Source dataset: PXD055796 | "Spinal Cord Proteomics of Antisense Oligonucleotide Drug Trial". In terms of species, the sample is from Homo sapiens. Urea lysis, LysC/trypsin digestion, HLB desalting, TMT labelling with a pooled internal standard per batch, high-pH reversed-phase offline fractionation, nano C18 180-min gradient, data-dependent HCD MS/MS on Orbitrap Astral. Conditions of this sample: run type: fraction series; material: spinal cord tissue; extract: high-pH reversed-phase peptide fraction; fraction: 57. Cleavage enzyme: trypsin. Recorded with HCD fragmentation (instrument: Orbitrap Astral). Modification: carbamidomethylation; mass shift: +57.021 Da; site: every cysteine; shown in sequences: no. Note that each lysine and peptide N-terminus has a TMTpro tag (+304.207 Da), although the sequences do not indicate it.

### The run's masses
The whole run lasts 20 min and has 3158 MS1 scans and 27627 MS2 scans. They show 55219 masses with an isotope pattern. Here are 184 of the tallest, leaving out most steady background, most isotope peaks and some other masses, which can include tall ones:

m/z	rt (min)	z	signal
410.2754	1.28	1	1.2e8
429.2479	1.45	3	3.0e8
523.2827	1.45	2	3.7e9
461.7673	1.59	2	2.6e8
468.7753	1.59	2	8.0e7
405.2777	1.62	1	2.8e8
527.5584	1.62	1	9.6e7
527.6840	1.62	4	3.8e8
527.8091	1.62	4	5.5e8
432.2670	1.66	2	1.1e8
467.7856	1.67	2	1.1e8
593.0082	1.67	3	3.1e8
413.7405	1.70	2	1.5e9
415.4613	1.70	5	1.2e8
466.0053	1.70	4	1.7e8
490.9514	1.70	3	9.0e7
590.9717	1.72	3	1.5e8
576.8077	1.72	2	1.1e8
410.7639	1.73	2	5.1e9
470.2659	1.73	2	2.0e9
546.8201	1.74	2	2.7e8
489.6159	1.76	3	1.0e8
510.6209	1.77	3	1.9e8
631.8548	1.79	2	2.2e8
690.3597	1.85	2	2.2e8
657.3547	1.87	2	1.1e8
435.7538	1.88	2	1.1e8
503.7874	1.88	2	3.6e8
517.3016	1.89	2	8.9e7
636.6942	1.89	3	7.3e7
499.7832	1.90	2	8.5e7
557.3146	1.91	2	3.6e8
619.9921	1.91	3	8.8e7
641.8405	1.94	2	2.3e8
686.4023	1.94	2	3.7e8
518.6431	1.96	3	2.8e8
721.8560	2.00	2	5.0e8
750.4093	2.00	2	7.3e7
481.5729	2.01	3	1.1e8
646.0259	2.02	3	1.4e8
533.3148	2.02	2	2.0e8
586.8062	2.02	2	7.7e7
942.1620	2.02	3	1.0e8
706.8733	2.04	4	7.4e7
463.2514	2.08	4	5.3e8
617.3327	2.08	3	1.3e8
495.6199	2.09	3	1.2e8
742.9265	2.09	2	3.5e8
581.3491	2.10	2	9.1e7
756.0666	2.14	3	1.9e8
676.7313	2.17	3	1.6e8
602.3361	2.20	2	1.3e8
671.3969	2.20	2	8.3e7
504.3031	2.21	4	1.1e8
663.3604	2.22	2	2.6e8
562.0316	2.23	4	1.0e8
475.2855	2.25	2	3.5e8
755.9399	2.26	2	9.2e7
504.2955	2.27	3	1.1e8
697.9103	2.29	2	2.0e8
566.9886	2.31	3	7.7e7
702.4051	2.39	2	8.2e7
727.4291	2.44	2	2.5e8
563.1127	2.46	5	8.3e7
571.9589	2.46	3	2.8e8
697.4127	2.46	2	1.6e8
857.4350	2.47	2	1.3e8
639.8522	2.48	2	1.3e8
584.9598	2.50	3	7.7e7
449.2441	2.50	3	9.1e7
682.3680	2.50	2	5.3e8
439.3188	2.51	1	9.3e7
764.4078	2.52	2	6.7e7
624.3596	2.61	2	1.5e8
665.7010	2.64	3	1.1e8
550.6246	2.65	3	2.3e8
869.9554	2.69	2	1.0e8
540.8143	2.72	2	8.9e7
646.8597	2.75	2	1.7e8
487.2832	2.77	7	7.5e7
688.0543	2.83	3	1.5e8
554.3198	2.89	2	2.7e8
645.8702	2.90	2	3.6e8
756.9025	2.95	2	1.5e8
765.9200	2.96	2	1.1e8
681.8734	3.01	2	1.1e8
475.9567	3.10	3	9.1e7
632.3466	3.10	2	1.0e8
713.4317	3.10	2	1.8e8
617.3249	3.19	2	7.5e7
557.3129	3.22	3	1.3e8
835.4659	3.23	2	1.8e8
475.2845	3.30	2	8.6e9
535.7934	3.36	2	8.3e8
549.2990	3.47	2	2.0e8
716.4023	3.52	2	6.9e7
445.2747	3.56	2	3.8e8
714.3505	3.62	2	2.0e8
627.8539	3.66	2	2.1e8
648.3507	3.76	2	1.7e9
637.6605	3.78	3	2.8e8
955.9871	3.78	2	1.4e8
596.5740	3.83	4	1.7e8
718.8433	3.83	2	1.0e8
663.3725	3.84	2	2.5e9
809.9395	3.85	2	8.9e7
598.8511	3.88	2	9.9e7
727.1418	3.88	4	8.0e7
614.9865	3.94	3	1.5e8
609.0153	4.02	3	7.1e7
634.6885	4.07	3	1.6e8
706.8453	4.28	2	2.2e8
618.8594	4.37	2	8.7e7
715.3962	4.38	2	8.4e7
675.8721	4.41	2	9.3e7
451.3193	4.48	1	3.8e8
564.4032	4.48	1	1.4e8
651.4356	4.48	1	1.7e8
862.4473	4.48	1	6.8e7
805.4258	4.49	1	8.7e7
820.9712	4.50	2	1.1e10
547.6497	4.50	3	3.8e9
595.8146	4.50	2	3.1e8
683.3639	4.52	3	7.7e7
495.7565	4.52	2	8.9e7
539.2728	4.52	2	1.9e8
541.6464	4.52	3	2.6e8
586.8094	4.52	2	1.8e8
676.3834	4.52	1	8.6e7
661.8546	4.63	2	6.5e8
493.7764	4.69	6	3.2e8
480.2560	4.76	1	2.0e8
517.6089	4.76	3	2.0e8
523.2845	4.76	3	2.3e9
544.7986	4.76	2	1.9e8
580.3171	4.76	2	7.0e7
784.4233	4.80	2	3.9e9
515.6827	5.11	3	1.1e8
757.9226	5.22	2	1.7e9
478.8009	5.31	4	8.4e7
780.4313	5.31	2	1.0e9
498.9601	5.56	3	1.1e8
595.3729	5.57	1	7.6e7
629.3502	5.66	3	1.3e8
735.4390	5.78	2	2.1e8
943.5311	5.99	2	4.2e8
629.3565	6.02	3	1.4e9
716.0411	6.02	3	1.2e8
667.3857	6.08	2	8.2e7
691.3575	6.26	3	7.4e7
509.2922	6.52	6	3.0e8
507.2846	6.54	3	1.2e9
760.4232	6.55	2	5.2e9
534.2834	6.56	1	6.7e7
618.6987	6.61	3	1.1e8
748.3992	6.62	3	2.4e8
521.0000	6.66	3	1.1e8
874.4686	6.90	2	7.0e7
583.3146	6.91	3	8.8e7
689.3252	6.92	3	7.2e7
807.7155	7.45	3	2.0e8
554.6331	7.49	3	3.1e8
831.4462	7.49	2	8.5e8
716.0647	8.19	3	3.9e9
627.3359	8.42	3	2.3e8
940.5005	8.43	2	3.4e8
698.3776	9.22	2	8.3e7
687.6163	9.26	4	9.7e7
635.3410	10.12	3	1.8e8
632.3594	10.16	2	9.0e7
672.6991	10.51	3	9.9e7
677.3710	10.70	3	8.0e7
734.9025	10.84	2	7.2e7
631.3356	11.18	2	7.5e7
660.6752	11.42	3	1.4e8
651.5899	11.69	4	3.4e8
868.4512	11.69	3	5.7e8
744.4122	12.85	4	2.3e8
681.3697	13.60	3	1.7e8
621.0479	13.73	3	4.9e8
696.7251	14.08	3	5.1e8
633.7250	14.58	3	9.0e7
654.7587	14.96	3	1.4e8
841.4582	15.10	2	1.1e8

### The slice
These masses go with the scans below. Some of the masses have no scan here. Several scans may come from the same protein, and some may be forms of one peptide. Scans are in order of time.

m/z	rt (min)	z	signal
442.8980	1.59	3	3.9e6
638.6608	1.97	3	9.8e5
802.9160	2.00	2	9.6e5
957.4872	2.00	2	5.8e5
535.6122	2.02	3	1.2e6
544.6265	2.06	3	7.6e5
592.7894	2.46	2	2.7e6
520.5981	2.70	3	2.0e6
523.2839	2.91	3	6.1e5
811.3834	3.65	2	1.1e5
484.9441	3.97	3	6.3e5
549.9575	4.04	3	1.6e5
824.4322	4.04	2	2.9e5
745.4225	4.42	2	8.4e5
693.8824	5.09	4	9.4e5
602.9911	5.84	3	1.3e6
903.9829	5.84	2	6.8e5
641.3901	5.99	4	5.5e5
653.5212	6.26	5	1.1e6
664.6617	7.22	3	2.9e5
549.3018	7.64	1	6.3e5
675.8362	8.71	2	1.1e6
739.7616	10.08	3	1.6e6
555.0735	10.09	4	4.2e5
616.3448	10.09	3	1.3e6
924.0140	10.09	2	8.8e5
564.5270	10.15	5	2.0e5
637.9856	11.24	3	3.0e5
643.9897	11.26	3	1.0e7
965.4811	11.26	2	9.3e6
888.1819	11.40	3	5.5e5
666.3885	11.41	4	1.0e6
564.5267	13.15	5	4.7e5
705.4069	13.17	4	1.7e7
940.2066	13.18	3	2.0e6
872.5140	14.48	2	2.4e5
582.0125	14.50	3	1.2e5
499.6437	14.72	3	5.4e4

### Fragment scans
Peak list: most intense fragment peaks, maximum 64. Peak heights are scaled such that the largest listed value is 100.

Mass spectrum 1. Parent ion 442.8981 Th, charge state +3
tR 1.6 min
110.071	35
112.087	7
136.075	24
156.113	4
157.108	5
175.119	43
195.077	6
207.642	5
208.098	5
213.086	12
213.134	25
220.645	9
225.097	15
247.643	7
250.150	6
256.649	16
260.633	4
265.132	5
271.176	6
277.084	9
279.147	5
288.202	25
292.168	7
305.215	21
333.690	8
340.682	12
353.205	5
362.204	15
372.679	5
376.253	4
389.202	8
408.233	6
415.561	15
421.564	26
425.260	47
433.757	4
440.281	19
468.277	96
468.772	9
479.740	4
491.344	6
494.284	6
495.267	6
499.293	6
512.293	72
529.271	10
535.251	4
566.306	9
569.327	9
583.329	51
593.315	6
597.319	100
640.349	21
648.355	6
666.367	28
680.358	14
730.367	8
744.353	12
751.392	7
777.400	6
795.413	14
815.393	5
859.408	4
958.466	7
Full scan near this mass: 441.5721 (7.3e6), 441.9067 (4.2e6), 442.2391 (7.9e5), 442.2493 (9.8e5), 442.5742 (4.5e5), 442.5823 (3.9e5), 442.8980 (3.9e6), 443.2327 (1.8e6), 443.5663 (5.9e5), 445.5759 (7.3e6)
Ion assignments:
Imm-H 110.071
Imm-R-NH3 112.087
Imm-Y 136.075
y1-H2O 157.108
y1 175.119
y3(2+) 213.134
int(SH) 225.097
y4-H2O(2+) 247.643
y4(2+) 256.649
y2-NH3 271.176
int(EM[+15.9949]) 277.084
y2 288.202
y5(2+) 292.168
tag ion 305.215
y3-NH3 408.233
precursor-CH4SO(3+) 421.564
y3 425.260
a1 440.281
b1 468.277
y4-H2O 494.284
y4-NH3 495.267
y4 512.293
y5-NH3 566.306
a2 569.327
y5 583.329
b2 597.319
y6-CH4SO 666.367
b3-CH4SO 680.358
y6 730.367
b3 744.353
b4-CH4SO 751.392
y7-CH4SO 795.413
b4 815.393
y7 859.408
Leading candidate: YEM[+15.9949]ASHLR (prob. 99%)
Source protein: Profilin-1 (PFN1, P07737)

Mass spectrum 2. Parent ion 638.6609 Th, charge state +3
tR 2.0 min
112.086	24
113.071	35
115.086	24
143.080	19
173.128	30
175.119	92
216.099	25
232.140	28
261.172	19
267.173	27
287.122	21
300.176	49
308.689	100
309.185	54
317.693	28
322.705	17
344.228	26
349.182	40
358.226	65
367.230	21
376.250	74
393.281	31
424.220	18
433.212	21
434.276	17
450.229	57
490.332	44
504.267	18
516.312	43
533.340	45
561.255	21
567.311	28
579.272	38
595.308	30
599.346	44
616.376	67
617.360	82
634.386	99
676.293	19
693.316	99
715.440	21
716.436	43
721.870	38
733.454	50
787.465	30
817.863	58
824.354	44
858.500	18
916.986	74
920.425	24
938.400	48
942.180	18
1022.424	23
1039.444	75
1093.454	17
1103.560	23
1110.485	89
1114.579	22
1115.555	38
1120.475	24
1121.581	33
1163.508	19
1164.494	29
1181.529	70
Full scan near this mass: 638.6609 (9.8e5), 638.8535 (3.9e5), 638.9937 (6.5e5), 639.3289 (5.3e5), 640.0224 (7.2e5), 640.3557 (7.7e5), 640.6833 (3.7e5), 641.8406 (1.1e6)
Ion assignments:
Imm-R-NH3 112.086
int(AA-CO) 115.086
int(AA) 143.080
y1 175.119
int(TN) 216.099
b2(2+) 267.173
b3-H2O(2+) 308.689
b3-NH3(2+) 309.185
b3(2+) 317.693
y3 349.182
b4-H2O(2+) 358.226
b4(2+) 367.230
b1 376.250
y4 450.229
b2-NH3 516.312
b2 533.340
y5-H2O 561.255
y5 579.272
b3-H2O 616.376
b3-NH3 617.360
b3 634.386
y6-NH3 676.293
y6 693.316
b4-H2O 715.440
b4-NH3 716.436
b4 733.454
b5-NH3 787.465
y7 824.354
b6-NH3 858.500
y8 938.400
y9-NH3 1022.424
y9 1039.444
y10-NH3 1093.454
y10 1110.485
y11-H2O 1163.508
y11-NH3 1164.494
y11 1181.529
Leading candidate: AR[+0.9840]TVAATNMNETSSR (prob. 90%)
Source protein: Kinesin-like protein KIF1A (KIF1A, Q12756) (or a close relative)

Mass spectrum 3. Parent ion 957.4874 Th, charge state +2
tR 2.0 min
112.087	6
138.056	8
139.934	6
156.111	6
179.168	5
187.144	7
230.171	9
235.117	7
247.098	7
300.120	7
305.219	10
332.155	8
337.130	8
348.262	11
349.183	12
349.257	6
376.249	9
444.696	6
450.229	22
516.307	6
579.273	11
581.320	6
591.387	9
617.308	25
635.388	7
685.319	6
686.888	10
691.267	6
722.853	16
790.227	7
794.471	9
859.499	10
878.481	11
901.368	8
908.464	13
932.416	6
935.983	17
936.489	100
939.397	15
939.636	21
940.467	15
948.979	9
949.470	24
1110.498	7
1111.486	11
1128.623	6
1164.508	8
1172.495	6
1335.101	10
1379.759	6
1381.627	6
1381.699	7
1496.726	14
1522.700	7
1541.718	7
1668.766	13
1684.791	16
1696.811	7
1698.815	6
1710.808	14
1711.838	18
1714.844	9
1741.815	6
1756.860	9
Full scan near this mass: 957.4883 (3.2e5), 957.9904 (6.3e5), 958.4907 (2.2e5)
Ion assignments:
Imm-R-NH3 112.087
y3-NH3 332.155
a1 348.262
y3 349.183
b1 376.249
y4 450.229
b2-NH3 516.307
y5 579.273
precursor-NH3(2+) 948.979
y10 1110.498
y11-NH3 1164.508
y13 1381.627
Leading candidate: AR[+0.9840]TVAATNMNETSSR (prob. 35%)
Source protein: Kinesin-like protein KIF1A (KIF1A, Q12756) (or a close relative), if the peptide is right

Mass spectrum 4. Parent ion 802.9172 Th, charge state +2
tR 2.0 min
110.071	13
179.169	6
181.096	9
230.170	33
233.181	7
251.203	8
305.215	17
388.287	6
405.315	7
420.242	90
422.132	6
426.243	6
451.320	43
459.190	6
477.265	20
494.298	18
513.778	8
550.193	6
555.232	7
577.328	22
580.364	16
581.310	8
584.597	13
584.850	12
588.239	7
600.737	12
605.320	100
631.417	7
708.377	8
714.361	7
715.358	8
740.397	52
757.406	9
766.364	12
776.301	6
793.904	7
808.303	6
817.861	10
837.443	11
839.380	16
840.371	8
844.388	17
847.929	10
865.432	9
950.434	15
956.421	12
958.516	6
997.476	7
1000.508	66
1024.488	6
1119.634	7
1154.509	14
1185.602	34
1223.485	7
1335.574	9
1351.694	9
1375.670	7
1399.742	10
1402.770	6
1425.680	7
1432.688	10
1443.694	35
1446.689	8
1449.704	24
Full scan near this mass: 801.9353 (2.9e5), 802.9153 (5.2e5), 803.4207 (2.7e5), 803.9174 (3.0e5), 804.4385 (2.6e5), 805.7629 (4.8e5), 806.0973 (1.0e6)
Ion assignments:
tag ion 305.215
b1 420.242
y1 451.320
b2 477.265
int(PYCE) 550.193
a3 577.328
y2 580.364
b3 605.320
y3 740.397
precursor-H2O(2+) 793.904
a5 837.443
b5 865.432
y5 1000.508
b7 1154.509
y7 1185.602
Leading candidate: DGQPYCEK (prob. 99%)
Source protein: Paxillin (PXN, P49023)

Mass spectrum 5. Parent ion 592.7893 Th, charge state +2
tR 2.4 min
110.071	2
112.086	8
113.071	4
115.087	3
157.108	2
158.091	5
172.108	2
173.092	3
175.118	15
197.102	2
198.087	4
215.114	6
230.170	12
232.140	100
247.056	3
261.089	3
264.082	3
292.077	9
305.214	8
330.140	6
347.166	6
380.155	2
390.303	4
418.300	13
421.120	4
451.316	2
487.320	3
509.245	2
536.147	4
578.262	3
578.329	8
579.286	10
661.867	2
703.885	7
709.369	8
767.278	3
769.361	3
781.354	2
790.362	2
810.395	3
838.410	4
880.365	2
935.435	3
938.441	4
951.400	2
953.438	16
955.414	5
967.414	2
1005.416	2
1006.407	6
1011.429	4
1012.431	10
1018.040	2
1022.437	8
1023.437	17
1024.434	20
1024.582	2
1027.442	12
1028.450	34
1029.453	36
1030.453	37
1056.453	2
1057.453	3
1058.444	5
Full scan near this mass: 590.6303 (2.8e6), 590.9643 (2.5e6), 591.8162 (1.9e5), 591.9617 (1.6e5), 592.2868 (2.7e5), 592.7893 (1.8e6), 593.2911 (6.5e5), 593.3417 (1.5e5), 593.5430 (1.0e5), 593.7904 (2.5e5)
Ion assignments:
Imm-R-NH3 112.086
y1-H2O 157.108
y1-NH3 158.091
y1 175.118
y2-NH3 215.114
y2 232.140
tag ion 305.214
y3-NH3 330.140
y3 347.166
a1 390.303
b1 418.300
int(CME) 421.120
int(CMED) 536.147
b2 578.329
b3 709.369
y6 767.278
b4 838.410
b5-H2O 935.435
b5 953.438
Leading candidate: ICMEDGR (prob. 99%)
Source protein: Sushi repeat-containing protein SRPX2 (SRPX2, O60687)

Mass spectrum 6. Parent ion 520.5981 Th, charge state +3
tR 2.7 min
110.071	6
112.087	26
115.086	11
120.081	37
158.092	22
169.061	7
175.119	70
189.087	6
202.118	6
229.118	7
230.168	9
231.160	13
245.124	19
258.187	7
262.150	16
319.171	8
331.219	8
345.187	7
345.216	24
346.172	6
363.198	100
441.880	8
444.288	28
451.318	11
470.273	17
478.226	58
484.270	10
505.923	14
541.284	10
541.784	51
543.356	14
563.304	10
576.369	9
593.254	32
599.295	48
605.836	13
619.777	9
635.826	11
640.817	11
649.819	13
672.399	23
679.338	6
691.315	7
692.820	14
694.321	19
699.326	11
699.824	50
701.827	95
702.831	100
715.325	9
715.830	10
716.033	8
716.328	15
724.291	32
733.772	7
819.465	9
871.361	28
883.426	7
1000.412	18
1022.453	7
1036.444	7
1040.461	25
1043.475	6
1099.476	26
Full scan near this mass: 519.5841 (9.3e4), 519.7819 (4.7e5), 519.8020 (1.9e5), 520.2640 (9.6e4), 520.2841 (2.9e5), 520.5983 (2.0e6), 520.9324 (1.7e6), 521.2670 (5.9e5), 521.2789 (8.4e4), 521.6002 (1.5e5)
Ion assignments:
Imm-R-NH3 112.087
Imm-F 120.081
y1-NH3 158.092
y1 175.119
int(TS) 189.087
int(VE) 229.118
b1(2+) 231.160
y2-NH3 245.124
y2 262.150
y3-H2O 345.187
b3(2+) 345.216
y3-NH3 346.172
y3 363.198
y4 478.226
b5(2+) 484.270
b6(2+) 541.784
b2-NH3 543.356
y5 593.254
b7(2+) 599.295
b8-H2O(2+) 640.817
b8(2+) 649.819
b3-NH3 672.399
y6 724.291
b4-NH3 819.465
y7 871.361
y8 1000.412
y9 1099.476
Leading candidate: RVEFMDDTSR (prob. 99%)
Source protein: Small ribosomal subunit protein eS28 (RPS28, P62857)

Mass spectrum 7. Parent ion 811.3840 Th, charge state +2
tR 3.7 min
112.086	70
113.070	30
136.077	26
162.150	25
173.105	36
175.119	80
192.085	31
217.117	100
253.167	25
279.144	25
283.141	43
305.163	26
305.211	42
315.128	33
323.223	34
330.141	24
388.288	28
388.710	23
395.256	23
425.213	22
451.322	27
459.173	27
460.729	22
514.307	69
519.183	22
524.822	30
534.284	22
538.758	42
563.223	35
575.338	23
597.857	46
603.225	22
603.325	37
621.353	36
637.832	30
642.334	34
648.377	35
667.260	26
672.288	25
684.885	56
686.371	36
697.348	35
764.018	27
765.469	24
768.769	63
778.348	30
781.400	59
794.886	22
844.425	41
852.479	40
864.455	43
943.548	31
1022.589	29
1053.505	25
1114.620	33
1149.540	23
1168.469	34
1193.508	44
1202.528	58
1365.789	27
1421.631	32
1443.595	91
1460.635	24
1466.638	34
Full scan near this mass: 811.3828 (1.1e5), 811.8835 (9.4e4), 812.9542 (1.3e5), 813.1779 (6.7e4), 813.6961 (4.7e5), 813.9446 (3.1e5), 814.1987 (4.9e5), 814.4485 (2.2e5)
Ion assignments:
Imm-R-NH3 112.086
Imm-Y 136.077
y1 175.119
b2 534.284
b3 697.348
y6 778.348
y9 1202.528
Leading candidate: DNYFMTQNER (prob. 90%)
Source protein: Peroxisomal acyl-coenzyme A oxidase 2 (ACOX2, Q99424)

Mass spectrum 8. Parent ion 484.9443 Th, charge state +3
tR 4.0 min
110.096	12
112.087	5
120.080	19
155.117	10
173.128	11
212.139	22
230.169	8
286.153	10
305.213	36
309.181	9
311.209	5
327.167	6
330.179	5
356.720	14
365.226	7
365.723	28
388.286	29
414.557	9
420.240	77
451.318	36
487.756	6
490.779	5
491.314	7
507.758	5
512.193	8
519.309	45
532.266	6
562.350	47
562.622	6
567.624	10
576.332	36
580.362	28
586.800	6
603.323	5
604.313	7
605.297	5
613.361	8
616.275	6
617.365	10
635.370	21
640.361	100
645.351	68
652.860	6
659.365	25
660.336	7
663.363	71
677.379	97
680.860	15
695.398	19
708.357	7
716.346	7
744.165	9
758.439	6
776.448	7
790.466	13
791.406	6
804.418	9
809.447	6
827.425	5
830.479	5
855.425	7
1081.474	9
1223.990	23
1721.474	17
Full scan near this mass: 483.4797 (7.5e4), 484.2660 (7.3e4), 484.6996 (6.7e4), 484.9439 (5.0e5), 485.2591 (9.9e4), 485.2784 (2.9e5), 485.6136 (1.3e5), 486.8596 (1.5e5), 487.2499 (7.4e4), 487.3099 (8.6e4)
Ion assignments:
tag ion 305.213
b1 420.240
y1 451.318
a2 491.314
b2 519.309
y2-H2O 562.350
b3 576.332
y2 580.362
a4 635.370
b4-H2O 645.351
y3-H2O 659.365
b4 663.363
y3 677.379
b5-H2O 758.439
b5 776.448
y4 790.466
Leading candidate: DVGSLD[-18.0106]EK (prob. 80%) or DVGSLDE[-18.0106]K (prob. 10%)
The site of the modification is ambiguous.
Source protein: Protein S100-A13 (S100A13, Q99584)

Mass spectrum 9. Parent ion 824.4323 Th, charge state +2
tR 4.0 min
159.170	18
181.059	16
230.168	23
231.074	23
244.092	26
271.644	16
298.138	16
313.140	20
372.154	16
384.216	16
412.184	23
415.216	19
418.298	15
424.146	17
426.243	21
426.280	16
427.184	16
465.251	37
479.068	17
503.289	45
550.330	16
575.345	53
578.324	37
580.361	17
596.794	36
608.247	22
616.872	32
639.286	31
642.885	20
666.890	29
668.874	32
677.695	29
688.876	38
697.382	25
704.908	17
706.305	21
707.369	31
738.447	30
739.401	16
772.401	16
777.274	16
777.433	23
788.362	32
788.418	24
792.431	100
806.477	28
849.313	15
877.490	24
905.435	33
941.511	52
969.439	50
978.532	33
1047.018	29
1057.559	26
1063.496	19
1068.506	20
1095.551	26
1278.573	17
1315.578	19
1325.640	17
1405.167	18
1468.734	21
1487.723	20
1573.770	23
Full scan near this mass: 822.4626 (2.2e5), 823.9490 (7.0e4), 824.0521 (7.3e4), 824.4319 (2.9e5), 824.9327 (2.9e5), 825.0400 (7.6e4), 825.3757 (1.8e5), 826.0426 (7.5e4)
Ion assignments:
b1 465.251
a2 550.330
b2 578.324
y2 580.361
b3 707.369
y4-NH3 777.433
precursor-CH4SO(2+) 792.431
b5-CH4SO 905.435
y5 941.511
b5 969.439
b6 1068.506
Leading candidate: CLEM[+15.9949]DVEK (prob. 98%)
Source protein: Serine/threonine-protein kinase PAK 1 (PAK1, Q13153) (or a close relative)

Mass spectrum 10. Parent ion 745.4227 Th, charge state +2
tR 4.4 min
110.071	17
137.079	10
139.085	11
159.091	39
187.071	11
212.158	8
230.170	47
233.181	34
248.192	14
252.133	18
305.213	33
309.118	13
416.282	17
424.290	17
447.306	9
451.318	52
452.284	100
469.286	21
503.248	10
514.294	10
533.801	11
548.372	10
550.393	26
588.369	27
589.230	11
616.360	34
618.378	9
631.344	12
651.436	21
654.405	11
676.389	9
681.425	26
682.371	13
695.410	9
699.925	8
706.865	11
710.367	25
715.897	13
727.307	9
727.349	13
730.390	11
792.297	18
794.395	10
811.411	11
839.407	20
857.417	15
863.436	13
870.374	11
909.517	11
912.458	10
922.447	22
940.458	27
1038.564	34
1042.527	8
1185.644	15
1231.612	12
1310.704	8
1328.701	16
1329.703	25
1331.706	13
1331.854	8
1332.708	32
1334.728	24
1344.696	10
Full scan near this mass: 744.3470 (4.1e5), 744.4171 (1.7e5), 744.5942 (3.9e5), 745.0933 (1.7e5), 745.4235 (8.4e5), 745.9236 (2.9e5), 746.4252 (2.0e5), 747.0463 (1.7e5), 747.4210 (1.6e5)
Ion assignments:
tag ion 305.213
a1 424.290
y1 451.318
b1 452.284
y2 550.393
y3 651.436
a3 682.371
b3 710.367
a4 811.411
b4 839.407
y5 909.517
a5 912.458
b5-H2O 922.447
b5 940.458
y6 1038.564
Leading candidate: FEEETVK (prob. 99%)
Source protein: Eukaryotic translation initiation factor 5B (EIF5B, O60841)

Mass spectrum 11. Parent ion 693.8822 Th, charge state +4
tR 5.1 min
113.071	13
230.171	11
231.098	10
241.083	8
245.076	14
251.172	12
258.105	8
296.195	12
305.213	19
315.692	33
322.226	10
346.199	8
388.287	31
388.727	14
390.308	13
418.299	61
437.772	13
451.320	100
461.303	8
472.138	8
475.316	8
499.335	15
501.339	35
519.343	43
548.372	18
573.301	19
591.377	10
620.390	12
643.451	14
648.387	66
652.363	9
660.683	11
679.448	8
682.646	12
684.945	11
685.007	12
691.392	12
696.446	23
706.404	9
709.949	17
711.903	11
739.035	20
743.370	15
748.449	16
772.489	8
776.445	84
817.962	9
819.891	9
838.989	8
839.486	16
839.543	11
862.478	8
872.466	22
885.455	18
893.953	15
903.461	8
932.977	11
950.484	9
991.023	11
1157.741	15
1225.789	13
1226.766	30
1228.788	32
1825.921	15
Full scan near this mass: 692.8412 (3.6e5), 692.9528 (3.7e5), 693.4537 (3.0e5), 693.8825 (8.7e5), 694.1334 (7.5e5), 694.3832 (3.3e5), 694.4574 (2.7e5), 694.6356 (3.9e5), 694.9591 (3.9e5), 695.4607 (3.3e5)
Ion assignments:
int(TE) 231.098
int(ED) 245.076
y2-NH3(2+) 296.195
tag ion 305.213
a1 390.308
b1 418.299
y1 451.320
b2-H2O 501.339
b2 519.343
y2-NH3 591.377
a3 620.390
b3 648.387
int(KEE) 691.392
y3-NH3 706.404
b7(2+) 709.949
a4 748.449
int(PLKE) 772.489
b4 776.445
b9(2+) 838.989
b9(2+) iso1 839.486
y9-NH3(2+) 885.455
y5-NH3 950.484
Leading candidate: ITEQPLKEEEDEDR[+0.9840]K (prob. 90%)
Source protein: Ermin (ERMN, Q8TAM6)

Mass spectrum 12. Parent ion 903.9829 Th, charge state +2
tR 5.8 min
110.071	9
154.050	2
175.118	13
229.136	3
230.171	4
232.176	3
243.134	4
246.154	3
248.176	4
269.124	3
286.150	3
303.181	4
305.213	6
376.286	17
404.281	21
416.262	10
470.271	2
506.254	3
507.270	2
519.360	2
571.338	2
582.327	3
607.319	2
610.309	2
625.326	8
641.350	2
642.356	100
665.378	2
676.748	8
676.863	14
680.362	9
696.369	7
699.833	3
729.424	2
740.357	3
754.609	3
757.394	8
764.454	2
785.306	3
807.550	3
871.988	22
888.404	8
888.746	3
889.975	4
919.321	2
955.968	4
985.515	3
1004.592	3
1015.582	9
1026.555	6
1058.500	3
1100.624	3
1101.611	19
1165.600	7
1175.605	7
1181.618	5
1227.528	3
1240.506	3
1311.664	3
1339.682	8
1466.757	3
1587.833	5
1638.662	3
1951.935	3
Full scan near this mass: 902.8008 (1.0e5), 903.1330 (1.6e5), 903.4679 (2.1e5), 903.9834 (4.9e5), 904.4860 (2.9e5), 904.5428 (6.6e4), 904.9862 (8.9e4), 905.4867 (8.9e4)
Ion assignments:
y1 175.118
int(EI) 243.134
y2-NH3 286.150
y2 303.181
tag ion 305.213
a1 376.286
b1 404.281
y3 416.262
y5-NH3 625.326
y5 642.356
b3 680.362
y6-NH3 740.357
y6 757.394
precursor-CH4SO(2+) 871.988
y9 1026.555
b8-CH4SO 1101.611
b8 1165.600
y12-CH4SO 1339.682
Leading candidate: VM[+15.9949]ETGVIDPEIQR (prob. 99%)
Source protein: Contactin-associated protein 1 (CNTNAP1, P78357)

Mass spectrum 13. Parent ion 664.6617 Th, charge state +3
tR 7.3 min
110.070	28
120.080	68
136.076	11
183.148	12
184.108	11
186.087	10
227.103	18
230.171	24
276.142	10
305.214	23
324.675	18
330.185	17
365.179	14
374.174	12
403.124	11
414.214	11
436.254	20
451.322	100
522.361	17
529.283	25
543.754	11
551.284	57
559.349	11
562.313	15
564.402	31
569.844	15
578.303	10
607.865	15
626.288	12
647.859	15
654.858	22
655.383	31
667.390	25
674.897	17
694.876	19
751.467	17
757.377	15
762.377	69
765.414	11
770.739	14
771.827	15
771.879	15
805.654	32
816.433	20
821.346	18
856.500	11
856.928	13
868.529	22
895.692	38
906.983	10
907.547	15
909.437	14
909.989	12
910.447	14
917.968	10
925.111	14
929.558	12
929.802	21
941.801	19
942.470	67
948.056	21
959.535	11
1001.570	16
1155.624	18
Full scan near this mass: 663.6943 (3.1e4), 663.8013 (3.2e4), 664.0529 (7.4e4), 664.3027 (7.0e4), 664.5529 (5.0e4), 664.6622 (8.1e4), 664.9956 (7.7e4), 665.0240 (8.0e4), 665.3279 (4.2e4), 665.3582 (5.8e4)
Ion assignments:
Imm-F 120.080
tag ion 305.214
b1 436.254
y1 451.322
b2 551.284
b4 762.377
b5 909.437
b5 iso1 910.447
Leading candidate: MDPNFMENEEK (prob. 99%)
Source protein: Pre-mRNA-splicing factor CWC22 homolog (CWC22, Q9HCG8)

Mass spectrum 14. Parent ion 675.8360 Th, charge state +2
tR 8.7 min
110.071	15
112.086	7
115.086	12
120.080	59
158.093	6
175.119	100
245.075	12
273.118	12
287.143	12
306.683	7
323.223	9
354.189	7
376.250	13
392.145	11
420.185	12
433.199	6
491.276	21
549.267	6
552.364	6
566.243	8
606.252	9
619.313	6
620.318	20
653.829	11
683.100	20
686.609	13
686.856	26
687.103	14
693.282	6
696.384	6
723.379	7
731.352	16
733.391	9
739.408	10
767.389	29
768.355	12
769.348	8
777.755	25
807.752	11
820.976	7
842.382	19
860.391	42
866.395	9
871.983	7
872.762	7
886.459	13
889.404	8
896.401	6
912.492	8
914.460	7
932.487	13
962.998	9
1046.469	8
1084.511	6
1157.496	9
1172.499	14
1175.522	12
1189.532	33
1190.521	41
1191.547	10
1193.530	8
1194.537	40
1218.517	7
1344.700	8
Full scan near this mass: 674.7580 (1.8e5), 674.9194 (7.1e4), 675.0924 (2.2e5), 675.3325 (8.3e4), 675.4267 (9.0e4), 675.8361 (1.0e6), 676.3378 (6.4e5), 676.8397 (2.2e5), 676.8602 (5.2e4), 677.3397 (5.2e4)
Ion assignments:
Imm-R-NH3 112.086
Imm-F 120.080
y1-NH3 158.093
y1 175.119
y2-NH3 273.118
b1 376.250
int(DEF) 392.145
y3-NH3 420.185
b2 491.276
b3 620.318
y5 731.352
b4 767.389
y6-H2O 842.382
y6 860.391
a5 886.459
b5 914.460
Leading candidate: ADEFFFDR (prob. 99%)
Source protein: Voltage-gated potassium channel KCNC1 (KCNC1, P48547) (or a close relative)

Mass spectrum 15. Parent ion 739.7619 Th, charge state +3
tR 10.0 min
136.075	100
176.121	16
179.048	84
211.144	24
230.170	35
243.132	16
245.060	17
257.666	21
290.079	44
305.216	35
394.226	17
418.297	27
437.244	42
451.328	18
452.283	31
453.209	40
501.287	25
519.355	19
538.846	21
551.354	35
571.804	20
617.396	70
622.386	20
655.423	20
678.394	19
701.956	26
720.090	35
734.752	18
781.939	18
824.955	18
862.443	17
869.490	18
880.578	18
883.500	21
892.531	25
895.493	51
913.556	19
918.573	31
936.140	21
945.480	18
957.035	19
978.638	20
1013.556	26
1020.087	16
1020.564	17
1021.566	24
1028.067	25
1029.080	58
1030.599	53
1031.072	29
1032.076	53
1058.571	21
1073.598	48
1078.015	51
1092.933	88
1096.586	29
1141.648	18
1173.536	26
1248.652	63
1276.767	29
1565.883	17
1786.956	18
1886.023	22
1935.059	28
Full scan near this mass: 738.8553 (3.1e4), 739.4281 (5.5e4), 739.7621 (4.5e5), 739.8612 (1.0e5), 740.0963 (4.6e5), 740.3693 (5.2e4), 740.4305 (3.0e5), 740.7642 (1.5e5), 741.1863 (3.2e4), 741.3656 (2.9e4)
Ion assignments:
tag ion 305.216
y1 451.328
b1 452.283
b2 551.354
b7(2+) 571.804
b11(2+) 781.939
y12-H2O(2+) 824.955
y13(2+) 883.500
y6 978.638
y11 1565.883
Leading candidate: FVTSCSRPPLLGFK (prob. 90%)
Source protein: Ubiquitin-protein ligase E3C (UBE3C, Q15386)

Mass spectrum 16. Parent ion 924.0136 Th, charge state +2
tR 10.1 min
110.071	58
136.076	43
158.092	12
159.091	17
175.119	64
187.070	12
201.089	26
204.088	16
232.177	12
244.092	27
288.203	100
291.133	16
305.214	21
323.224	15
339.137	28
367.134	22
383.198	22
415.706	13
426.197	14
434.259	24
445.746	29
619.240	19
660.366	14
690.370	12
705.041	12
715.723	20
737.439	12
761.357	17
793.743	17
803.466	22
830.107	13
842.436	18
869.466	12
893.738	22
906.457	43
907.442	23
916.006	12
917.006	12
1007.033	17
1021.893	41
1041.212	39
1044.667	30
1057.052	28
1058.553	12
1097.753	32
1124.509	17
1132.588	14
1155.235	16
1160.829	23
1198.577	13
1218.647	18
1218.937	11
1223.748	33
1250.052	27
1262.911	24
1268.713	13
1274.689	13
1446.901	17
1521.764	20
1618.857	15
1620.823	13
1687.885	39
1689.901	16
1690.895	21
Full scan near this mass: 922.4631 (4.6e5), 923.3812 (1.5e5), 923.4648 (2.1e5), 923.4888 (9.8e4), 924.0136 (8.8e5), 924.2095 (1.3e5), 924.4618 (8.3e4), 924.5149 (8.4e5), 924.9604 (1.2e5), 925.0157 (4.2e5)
Ion assignments:
y1-NH3 158.092
y1 175.119
y2 288.203
tag ion 305.214
b1 434.259
b3 690.370
b4 803.466
y7-NH3 869.466
b7-NH3 1058.553
Leading candidate: EQQLSANIIEELR (prob. 90%)
Source protein: Sushi repeat-containing protein SRPX2 (SRPX2, O60687)

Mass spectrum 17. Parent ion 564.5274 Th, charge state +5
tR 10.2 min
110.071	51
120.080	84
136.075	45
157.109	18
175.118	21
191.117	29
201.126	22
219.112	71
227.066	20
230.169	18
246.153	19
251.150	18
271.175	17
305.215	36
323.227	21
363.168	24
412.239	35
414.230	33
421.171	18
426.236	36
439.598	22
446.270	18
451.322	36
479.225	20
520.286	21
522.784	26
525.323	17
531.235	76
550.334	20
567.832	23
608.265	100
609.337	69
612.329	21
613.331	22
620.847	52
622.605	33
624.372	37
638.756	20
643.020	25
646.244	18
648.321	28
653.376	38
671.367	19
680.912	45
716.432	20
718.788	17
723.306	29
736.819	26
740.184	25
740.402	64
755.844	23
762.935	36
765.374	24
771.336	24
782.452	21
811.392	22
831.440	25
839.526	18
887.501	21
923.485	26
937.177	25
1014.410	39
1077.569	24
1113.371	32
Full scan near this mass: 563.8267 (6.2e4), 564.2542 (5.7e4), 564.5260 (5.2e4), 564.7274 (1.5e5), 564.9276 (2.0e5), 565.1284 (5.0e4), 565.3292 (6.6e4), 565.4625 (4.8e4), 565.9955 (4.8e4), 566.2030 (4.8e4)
Ion assignments:
Imm-H 110.071
Imm-F 120.080
Imm-Y 136.075
y1-H2O 157.109
y1 175.118
y2 246.153
tag ion 305.215
y11(3+) 414.230
y4 446.270
y9(2+) 522.784
y5 609.337
y11-NH3(2+) 612.329
y11(2+) 620.847
y16(2+) 887.501
Leading candidate: FALPSPQHILGLPVGQHIYLSAR (prob. 90%)
Source protein: NADH-cytochrome b5 reductase 3 (CYB5R3, P00387)

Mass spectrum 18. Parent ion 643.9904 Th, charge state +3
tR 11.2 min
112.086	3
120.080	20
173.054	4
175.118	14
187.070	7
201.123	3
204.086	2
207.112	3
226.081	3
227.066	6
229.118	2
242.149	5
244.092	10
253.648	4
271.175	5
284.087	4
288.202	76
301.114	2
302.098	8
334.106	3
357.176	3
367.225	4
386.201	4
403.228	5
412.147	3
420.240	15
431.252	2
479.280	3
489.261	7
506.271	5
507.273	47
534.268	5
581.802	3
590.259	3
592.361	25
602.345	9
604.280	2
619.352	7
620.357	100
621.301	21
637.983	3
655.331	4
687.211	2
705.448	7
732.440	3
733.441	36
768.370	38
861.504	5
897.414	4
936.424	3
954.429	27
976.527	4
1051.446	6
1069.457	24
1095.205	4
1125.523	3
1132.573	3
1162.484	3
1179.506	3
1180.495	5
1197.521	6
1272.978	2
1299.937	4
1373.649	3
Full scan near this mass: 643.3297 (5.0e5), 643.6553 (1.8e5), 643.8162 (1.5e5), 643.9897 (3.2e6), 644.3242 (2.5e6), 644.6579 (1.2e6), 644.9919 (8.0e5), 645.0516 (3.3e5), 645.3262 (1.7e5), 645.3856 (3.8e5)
Ion assignments:
Imm-R-NH3 112.086
Imm-F 120.080
int(DG) 173.054
y1 175.118
int(GE) 187.070
int(SL) 201.123
int(DL) 229.118
int(LQ) 242.149
int(QD) 244.092
y2-NH3 271.175
int(DGE-H2O) 284.087
y2 288.202
int(QDG) 301.114
int(DGE) 302.098
int(SMD) 334.106
int(LQD) 357.176
y3-NH3 386.201
y3 403.228
b1 420.240
a2 479.280
b2-H2O 489.261
b2 507.273
y4 534.268
y10-H2O(2+) 590.259
a3 592.361
b3-H2O 602.345
y5-NH3 604.280
b3 620.357
y5 621.301
precursor-H2O(3+) 637.983
a4 705.448
b4 733.441
y6 768.370
b5 861.504
y7 897.414
y8-H2O 936.424
y8 954.429
b6 976.527
y9-H2O 1051.446
y9 1069.457
y10-H2O 1179.506
y10-NH3 1180.495
y10 1197.521
Leading candidate: DSLLQDGEFSMDLR (prob. 99%)
Source protein: Profilin-1 (PFN1, P07737)

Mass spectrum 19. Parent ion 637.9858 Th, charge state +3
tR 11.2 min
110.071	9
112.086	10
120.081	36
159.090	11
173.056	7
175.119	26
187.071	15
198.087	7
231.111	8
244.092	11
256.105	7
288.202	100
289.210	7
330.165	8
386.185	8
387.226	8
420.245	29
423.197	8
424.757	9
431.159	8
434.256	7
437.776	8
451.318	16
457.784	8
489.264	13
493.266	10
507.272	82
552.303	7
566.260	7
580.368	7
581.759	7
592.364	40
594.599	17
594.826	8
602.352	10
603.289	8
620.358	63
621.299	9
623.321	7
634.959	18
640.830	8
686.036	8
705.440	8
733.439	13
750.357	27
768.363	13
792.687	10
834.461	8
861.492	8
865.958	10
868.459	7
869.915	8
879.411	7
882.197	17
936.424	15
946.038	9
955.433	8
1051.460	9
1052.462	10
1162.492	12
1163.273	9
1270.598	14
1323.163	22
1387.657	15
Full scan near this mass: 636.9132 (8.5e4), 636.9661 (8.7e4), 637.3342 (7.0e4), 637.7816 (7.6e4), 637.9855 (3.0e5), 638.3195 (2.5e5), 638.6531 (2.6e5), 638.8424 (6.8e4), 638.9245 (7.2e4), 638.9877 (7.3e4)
Ion assignments: none made
Leading candidate: unidentified

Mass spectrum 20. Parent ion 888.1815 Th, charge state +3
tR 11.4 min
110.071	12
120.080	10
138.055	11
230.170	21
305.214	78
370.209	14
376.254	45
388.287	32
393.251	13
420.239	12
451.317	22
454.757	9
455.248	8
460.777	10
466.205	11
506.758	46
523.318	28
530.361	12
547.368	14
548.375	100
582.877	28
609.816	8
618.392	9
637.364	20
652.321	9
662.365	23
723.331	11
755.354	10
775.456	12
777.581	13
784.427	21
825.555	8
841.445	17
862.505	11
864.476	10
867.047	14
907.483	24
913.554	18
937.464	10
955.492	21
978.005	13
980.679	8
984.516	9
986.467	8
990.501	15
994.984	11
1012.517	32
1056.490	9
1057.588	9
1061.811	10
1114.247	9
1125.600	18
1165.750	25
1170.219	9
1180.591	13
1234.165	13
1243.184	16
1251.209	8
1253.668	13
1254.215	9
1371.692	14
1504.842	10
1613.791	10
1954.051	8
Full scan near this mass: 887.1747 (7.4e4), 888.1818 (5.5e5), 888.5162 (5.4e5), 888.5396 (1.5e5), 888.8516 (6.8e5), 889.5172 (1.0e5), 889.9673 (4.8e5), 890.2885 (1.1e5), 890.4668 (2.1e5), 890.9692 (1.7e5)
Ion assignments:
Imm-F 120.080
tag ion 305.214
b1 376.254
y1 451.317
int(FNFG) 466.205
b2 523.318
y2-H2O 530.361
y2 548.375
int(GQK) 618.392
b3 637.364
b4 784.427
b5 841.445
b6 955.492
y3 980.679
a7 984.516
b7 1012.517
b8 1125.600
y5 1165.750
b9 1253.668
Leading candidate: AFNFGNGLQMLGQKPK (prob. 99%)
Source protein: Fatty acid CoA ligase Acsl3 (ACSL3, O95573)

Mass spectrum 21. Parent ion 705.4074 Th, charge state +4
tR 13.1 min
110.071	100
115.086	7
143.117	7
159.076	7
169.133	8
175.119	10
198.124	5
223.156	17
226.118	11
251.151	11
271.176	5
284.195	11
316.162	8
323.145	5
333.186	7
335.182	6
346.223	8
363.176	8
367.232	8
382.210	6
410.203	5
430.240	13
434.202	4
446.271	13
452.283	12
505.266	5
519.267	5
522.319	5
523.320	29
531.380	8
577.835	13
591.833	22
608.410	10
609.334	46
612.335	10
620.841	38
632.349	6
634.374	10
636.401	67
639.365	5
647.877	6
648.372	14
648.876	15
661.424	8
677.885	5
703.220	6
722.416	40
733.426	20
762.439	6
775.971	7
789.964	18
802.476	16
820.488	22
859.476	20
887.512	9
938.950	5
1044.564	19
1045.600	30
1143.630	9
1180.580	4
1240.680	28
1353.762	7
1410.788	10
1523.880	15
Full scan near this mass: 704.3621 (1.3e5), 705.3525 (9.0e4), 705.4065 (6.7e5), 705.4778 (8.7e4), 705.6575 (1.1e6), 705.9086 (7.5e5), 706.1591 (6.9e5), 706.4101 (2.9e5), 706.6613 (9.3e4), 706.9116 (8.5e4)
Same neutral mass as scan 17, in a different charge state, but 3 min later. Shared peaks include that scan's y1, y4, y5, y11(2+) and y16(2+).
Ion assignments:
Imm-H 110.071
int(SA) 159.076
y1 175.119
int(PQ-CO) 198.124
int(HI-CO) 223.156
int(PQ) 226.118
int(HI) 251.151
int(ILG) 284.195
y3-NH3 316.162
int(GQH) 323.145
y3 333.186
int(PQH) 363.176
int(GLPV) 367.232
int(PVGQ) 382.210
int(PSPQ) 410.203
y7(2+) 430.240
y4 446.271
b1 452.283
int(PVGQH) 519.267
b2 523.320
b8(2+) 591.833
a3 608.410
y5 609.334
y11-NH3(2+) 612.335
y11(2+) 620.841
int(PVGQHI) 632.349
b3 636.401
b9-H2O(2+) 639.365
b9(2+) 648.372
b9(2+) iso1 648.876
y6 722.416
b11(2+) 733.426
y14(2+) 762.439
b12(2+) 789.964
b5-H2O 802.476
b5 820.488
y7 859.476
y16(2+) 887.512
y9 1044.564
b7 1045.600
y10 1143.630
y11 1240.680
y12 1353.762
y13 1410.788
y14 1523.880
Leading candidate: FALPSPQHILGLPVGQHIYLSAR (prob. 99%)
Source protein: NADH-cytochrome b5 reductase 3 (CYB5R3, P00387)

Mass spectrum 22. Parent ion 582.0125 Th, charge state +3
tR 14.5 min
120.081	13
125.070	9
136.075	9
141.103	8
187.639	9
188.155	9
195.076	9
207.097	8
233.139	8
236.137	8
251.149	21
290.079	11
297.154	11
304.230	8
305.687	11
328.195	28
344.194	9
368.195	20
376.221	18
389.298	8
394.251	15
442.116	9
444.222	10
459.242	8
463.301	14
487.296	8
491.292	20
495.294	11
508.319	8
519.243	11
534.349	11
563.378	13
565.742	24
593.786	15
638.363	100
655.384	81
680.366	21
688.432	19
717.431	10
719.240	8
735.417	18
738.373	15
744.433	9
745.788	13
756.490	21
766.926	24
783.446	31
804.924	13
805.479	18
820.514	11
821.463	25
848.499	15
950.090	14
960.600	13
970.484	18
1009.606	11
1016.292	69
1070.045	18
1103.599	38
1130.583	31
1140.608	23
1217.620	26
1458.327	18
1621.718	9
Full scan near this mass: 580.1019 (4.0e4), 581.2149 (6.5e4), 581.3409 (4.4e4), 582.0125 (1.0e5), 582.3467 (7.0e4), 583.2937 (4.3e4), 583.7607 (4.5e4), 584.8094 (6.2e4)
Ion assignments:
Imm-F 120.081
int(GAPA) 297.154
y7(2+) 328.195
a1 463.301
y5 487.296
b1 491.292
b2 638.363
y7 655.384
b3 735.417
y9 783.446
b4 848.499
y11 1009.606
Leading candidate: WFPLLGAPAGAALR (prob. 99%)
Source protein: RAS protein activator like-3 (RASAL3, Q86YV0)

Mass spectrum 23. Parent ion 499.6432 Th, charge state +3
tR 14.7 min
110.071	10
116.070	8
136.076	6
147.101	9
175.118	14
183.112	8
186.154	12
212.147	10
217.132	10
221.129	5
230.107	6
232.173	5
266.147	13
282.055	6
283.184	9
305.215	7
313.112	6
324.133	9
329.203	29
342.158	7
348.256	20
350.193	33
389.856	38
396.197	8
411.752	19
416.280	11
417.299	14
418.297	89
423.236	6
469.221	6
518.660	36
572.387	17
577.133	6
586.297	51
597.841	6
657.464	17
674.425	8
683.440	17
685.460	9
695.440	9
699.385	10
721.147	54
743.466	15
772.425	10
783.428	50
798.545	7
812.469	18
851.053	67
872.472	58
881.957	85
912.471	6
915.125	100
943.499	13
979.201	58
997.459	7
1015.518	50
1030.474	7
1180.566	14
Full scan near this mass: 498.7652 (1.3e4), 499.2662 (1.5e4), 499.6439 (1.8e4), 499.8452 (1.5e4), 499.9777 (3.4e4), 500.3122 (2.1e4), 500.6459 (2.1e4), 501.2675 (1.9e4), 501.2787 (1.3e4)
Ion assignments:
Imm-Y 136.076
y1 175.118
tag ion 305.215
y5(2+) 350.193
b1 418.297
y3 423.236
y4 586.297
a4 657.464
b4 685.460
y5 699.385
b5 798.545
y6 812.469
Leading candidate: LPGLILYTFR (prob. 99%)
Source protein: Mechanosensitive cation channel TMEM63A (TMEM63A, O94886)

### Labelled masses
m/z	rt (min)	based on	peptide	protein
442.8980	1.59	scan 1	YEM[+15.9949]ASHLR	PFN1
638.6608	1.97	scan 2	AR[+0.9840]TVAATNMNETSSR	KIF1A (or a close relative)
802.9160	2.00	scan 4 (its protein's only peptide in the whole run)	DGQPYCEK	PXN (rests on one peptide)
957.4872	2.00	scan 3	AR[+0.9840]TVAATNMNETSSR (only a guess)	KIF1A (or a close relative), if the peptide is right
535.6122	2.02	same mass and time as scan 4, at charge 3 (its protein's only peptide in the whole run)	DGQPYCEK	PXN (rests on one peptide)
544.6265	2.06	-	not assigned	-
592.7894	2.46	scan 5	ICMEDGR	SRPX2
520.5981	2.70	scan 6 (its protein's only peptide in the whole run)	RVEFMDDTSR	RPS28 (rests on one peptide)
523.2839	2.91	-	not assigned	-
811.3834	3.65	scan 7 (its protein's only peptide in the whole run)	DNYFMTQNER	ACOX2 (rests on one peptide)
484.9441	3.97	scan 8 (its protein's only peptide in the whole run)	DVGSLD[-18.0106]EK (site uncertain)	S100A13 (rests on one peptide)
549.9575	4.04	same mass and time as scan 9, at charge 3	CLEM[+15.9949]DVEK	PAK1 (or a close relative)
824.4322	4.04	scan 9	CLEM[+15.9949]DVEK	PAK1 (or a close relative)
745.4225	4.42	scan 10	FEEETVK	EIF5B
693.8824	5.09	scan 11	ITEQPLKEEEDEDR[+0.9840]K	ERMN
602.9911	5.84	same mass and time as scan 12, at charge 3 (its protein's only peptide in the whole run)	VM[+15.9949]ETGVIDPEIQR	CNTNAP1 (rests on one peptide)
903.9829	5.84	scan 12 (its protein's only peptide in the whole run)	VM[+15.9949]ETGVIDPEIQR	CNTNAP1 (rests on one peptide)
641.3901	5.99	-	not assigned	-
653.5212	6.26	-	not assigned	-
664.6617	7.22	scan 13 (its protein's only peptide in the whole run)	MDPNFMENEEK	CWC22 (rests on one peptide)
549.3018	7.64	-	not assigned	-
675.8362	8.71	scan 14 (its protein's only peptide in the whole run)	ADEFFFDR	KCNC1 (or a close relative) (rests on one peptide)
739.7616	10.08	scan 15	FVTSCSRPPLLGFK	UBE3C
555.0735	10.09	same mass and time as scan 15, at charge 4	FVTSCSRPPLLGFK	UBE3C
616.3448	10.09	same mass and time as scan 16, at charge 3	EQQLSANIIEELR	SRPX2
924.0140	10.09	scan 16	EQQLSANIIEELR	SRPX2
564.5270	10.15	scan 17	FALPSPQHILGLPVGQHIYLSAR	CYB5R3
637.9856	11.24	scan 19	not assigned	-
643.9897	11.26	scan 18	DSLLQDGEFSMDLR	PFN1
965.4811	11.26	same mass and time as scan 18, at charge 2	DSLLQDGEFSMDLR	PFN1
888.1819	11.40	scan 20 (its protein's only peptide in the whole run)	AFNFGNGLQMLGQKPK	ACSL3 (rests on one peptide)
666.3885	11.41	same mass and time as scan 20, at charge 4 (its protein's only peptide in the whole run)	AFNFGNGLQMLGQKPK	ACSL3 (rests on one peptide)
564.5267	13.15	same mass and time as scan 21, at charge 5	FALPSPQHILGLPVGQHIYLSAR	CYB5R3
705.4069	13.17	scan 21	FALPSPQHILGLPVGQHIYLSAR	CYB5R3
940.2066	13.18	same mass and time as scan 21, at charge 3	FALPSPQHILGLPVGQHIYLSAR	CYB5R3
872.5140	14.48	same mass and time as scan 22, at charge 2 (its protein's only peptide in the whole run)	WFPLLGAPAGAALR	RASAL3 (rests on one peptide)
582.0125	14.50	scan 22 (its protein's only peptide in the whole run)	WFPLLGAPAGAALR	RASAL3 (rests on one peptide)
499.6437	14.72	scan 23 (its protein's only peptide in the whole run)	LPGLILYTFR	TMEM63A (rests on one peptide)

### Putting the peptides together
- Scans 1 and 18: 2 peptides of Profilin-1 (PFN1, P07737). These scans cover residues 76-89 and 129-136 of its 140 residues.
- Scans 5 and 16: 2 peptides of Sushi repeat-containing protein SRPX2 (SRPX2, O60687). These scans cover residues 162-168 and 394-406 of its 465 residues.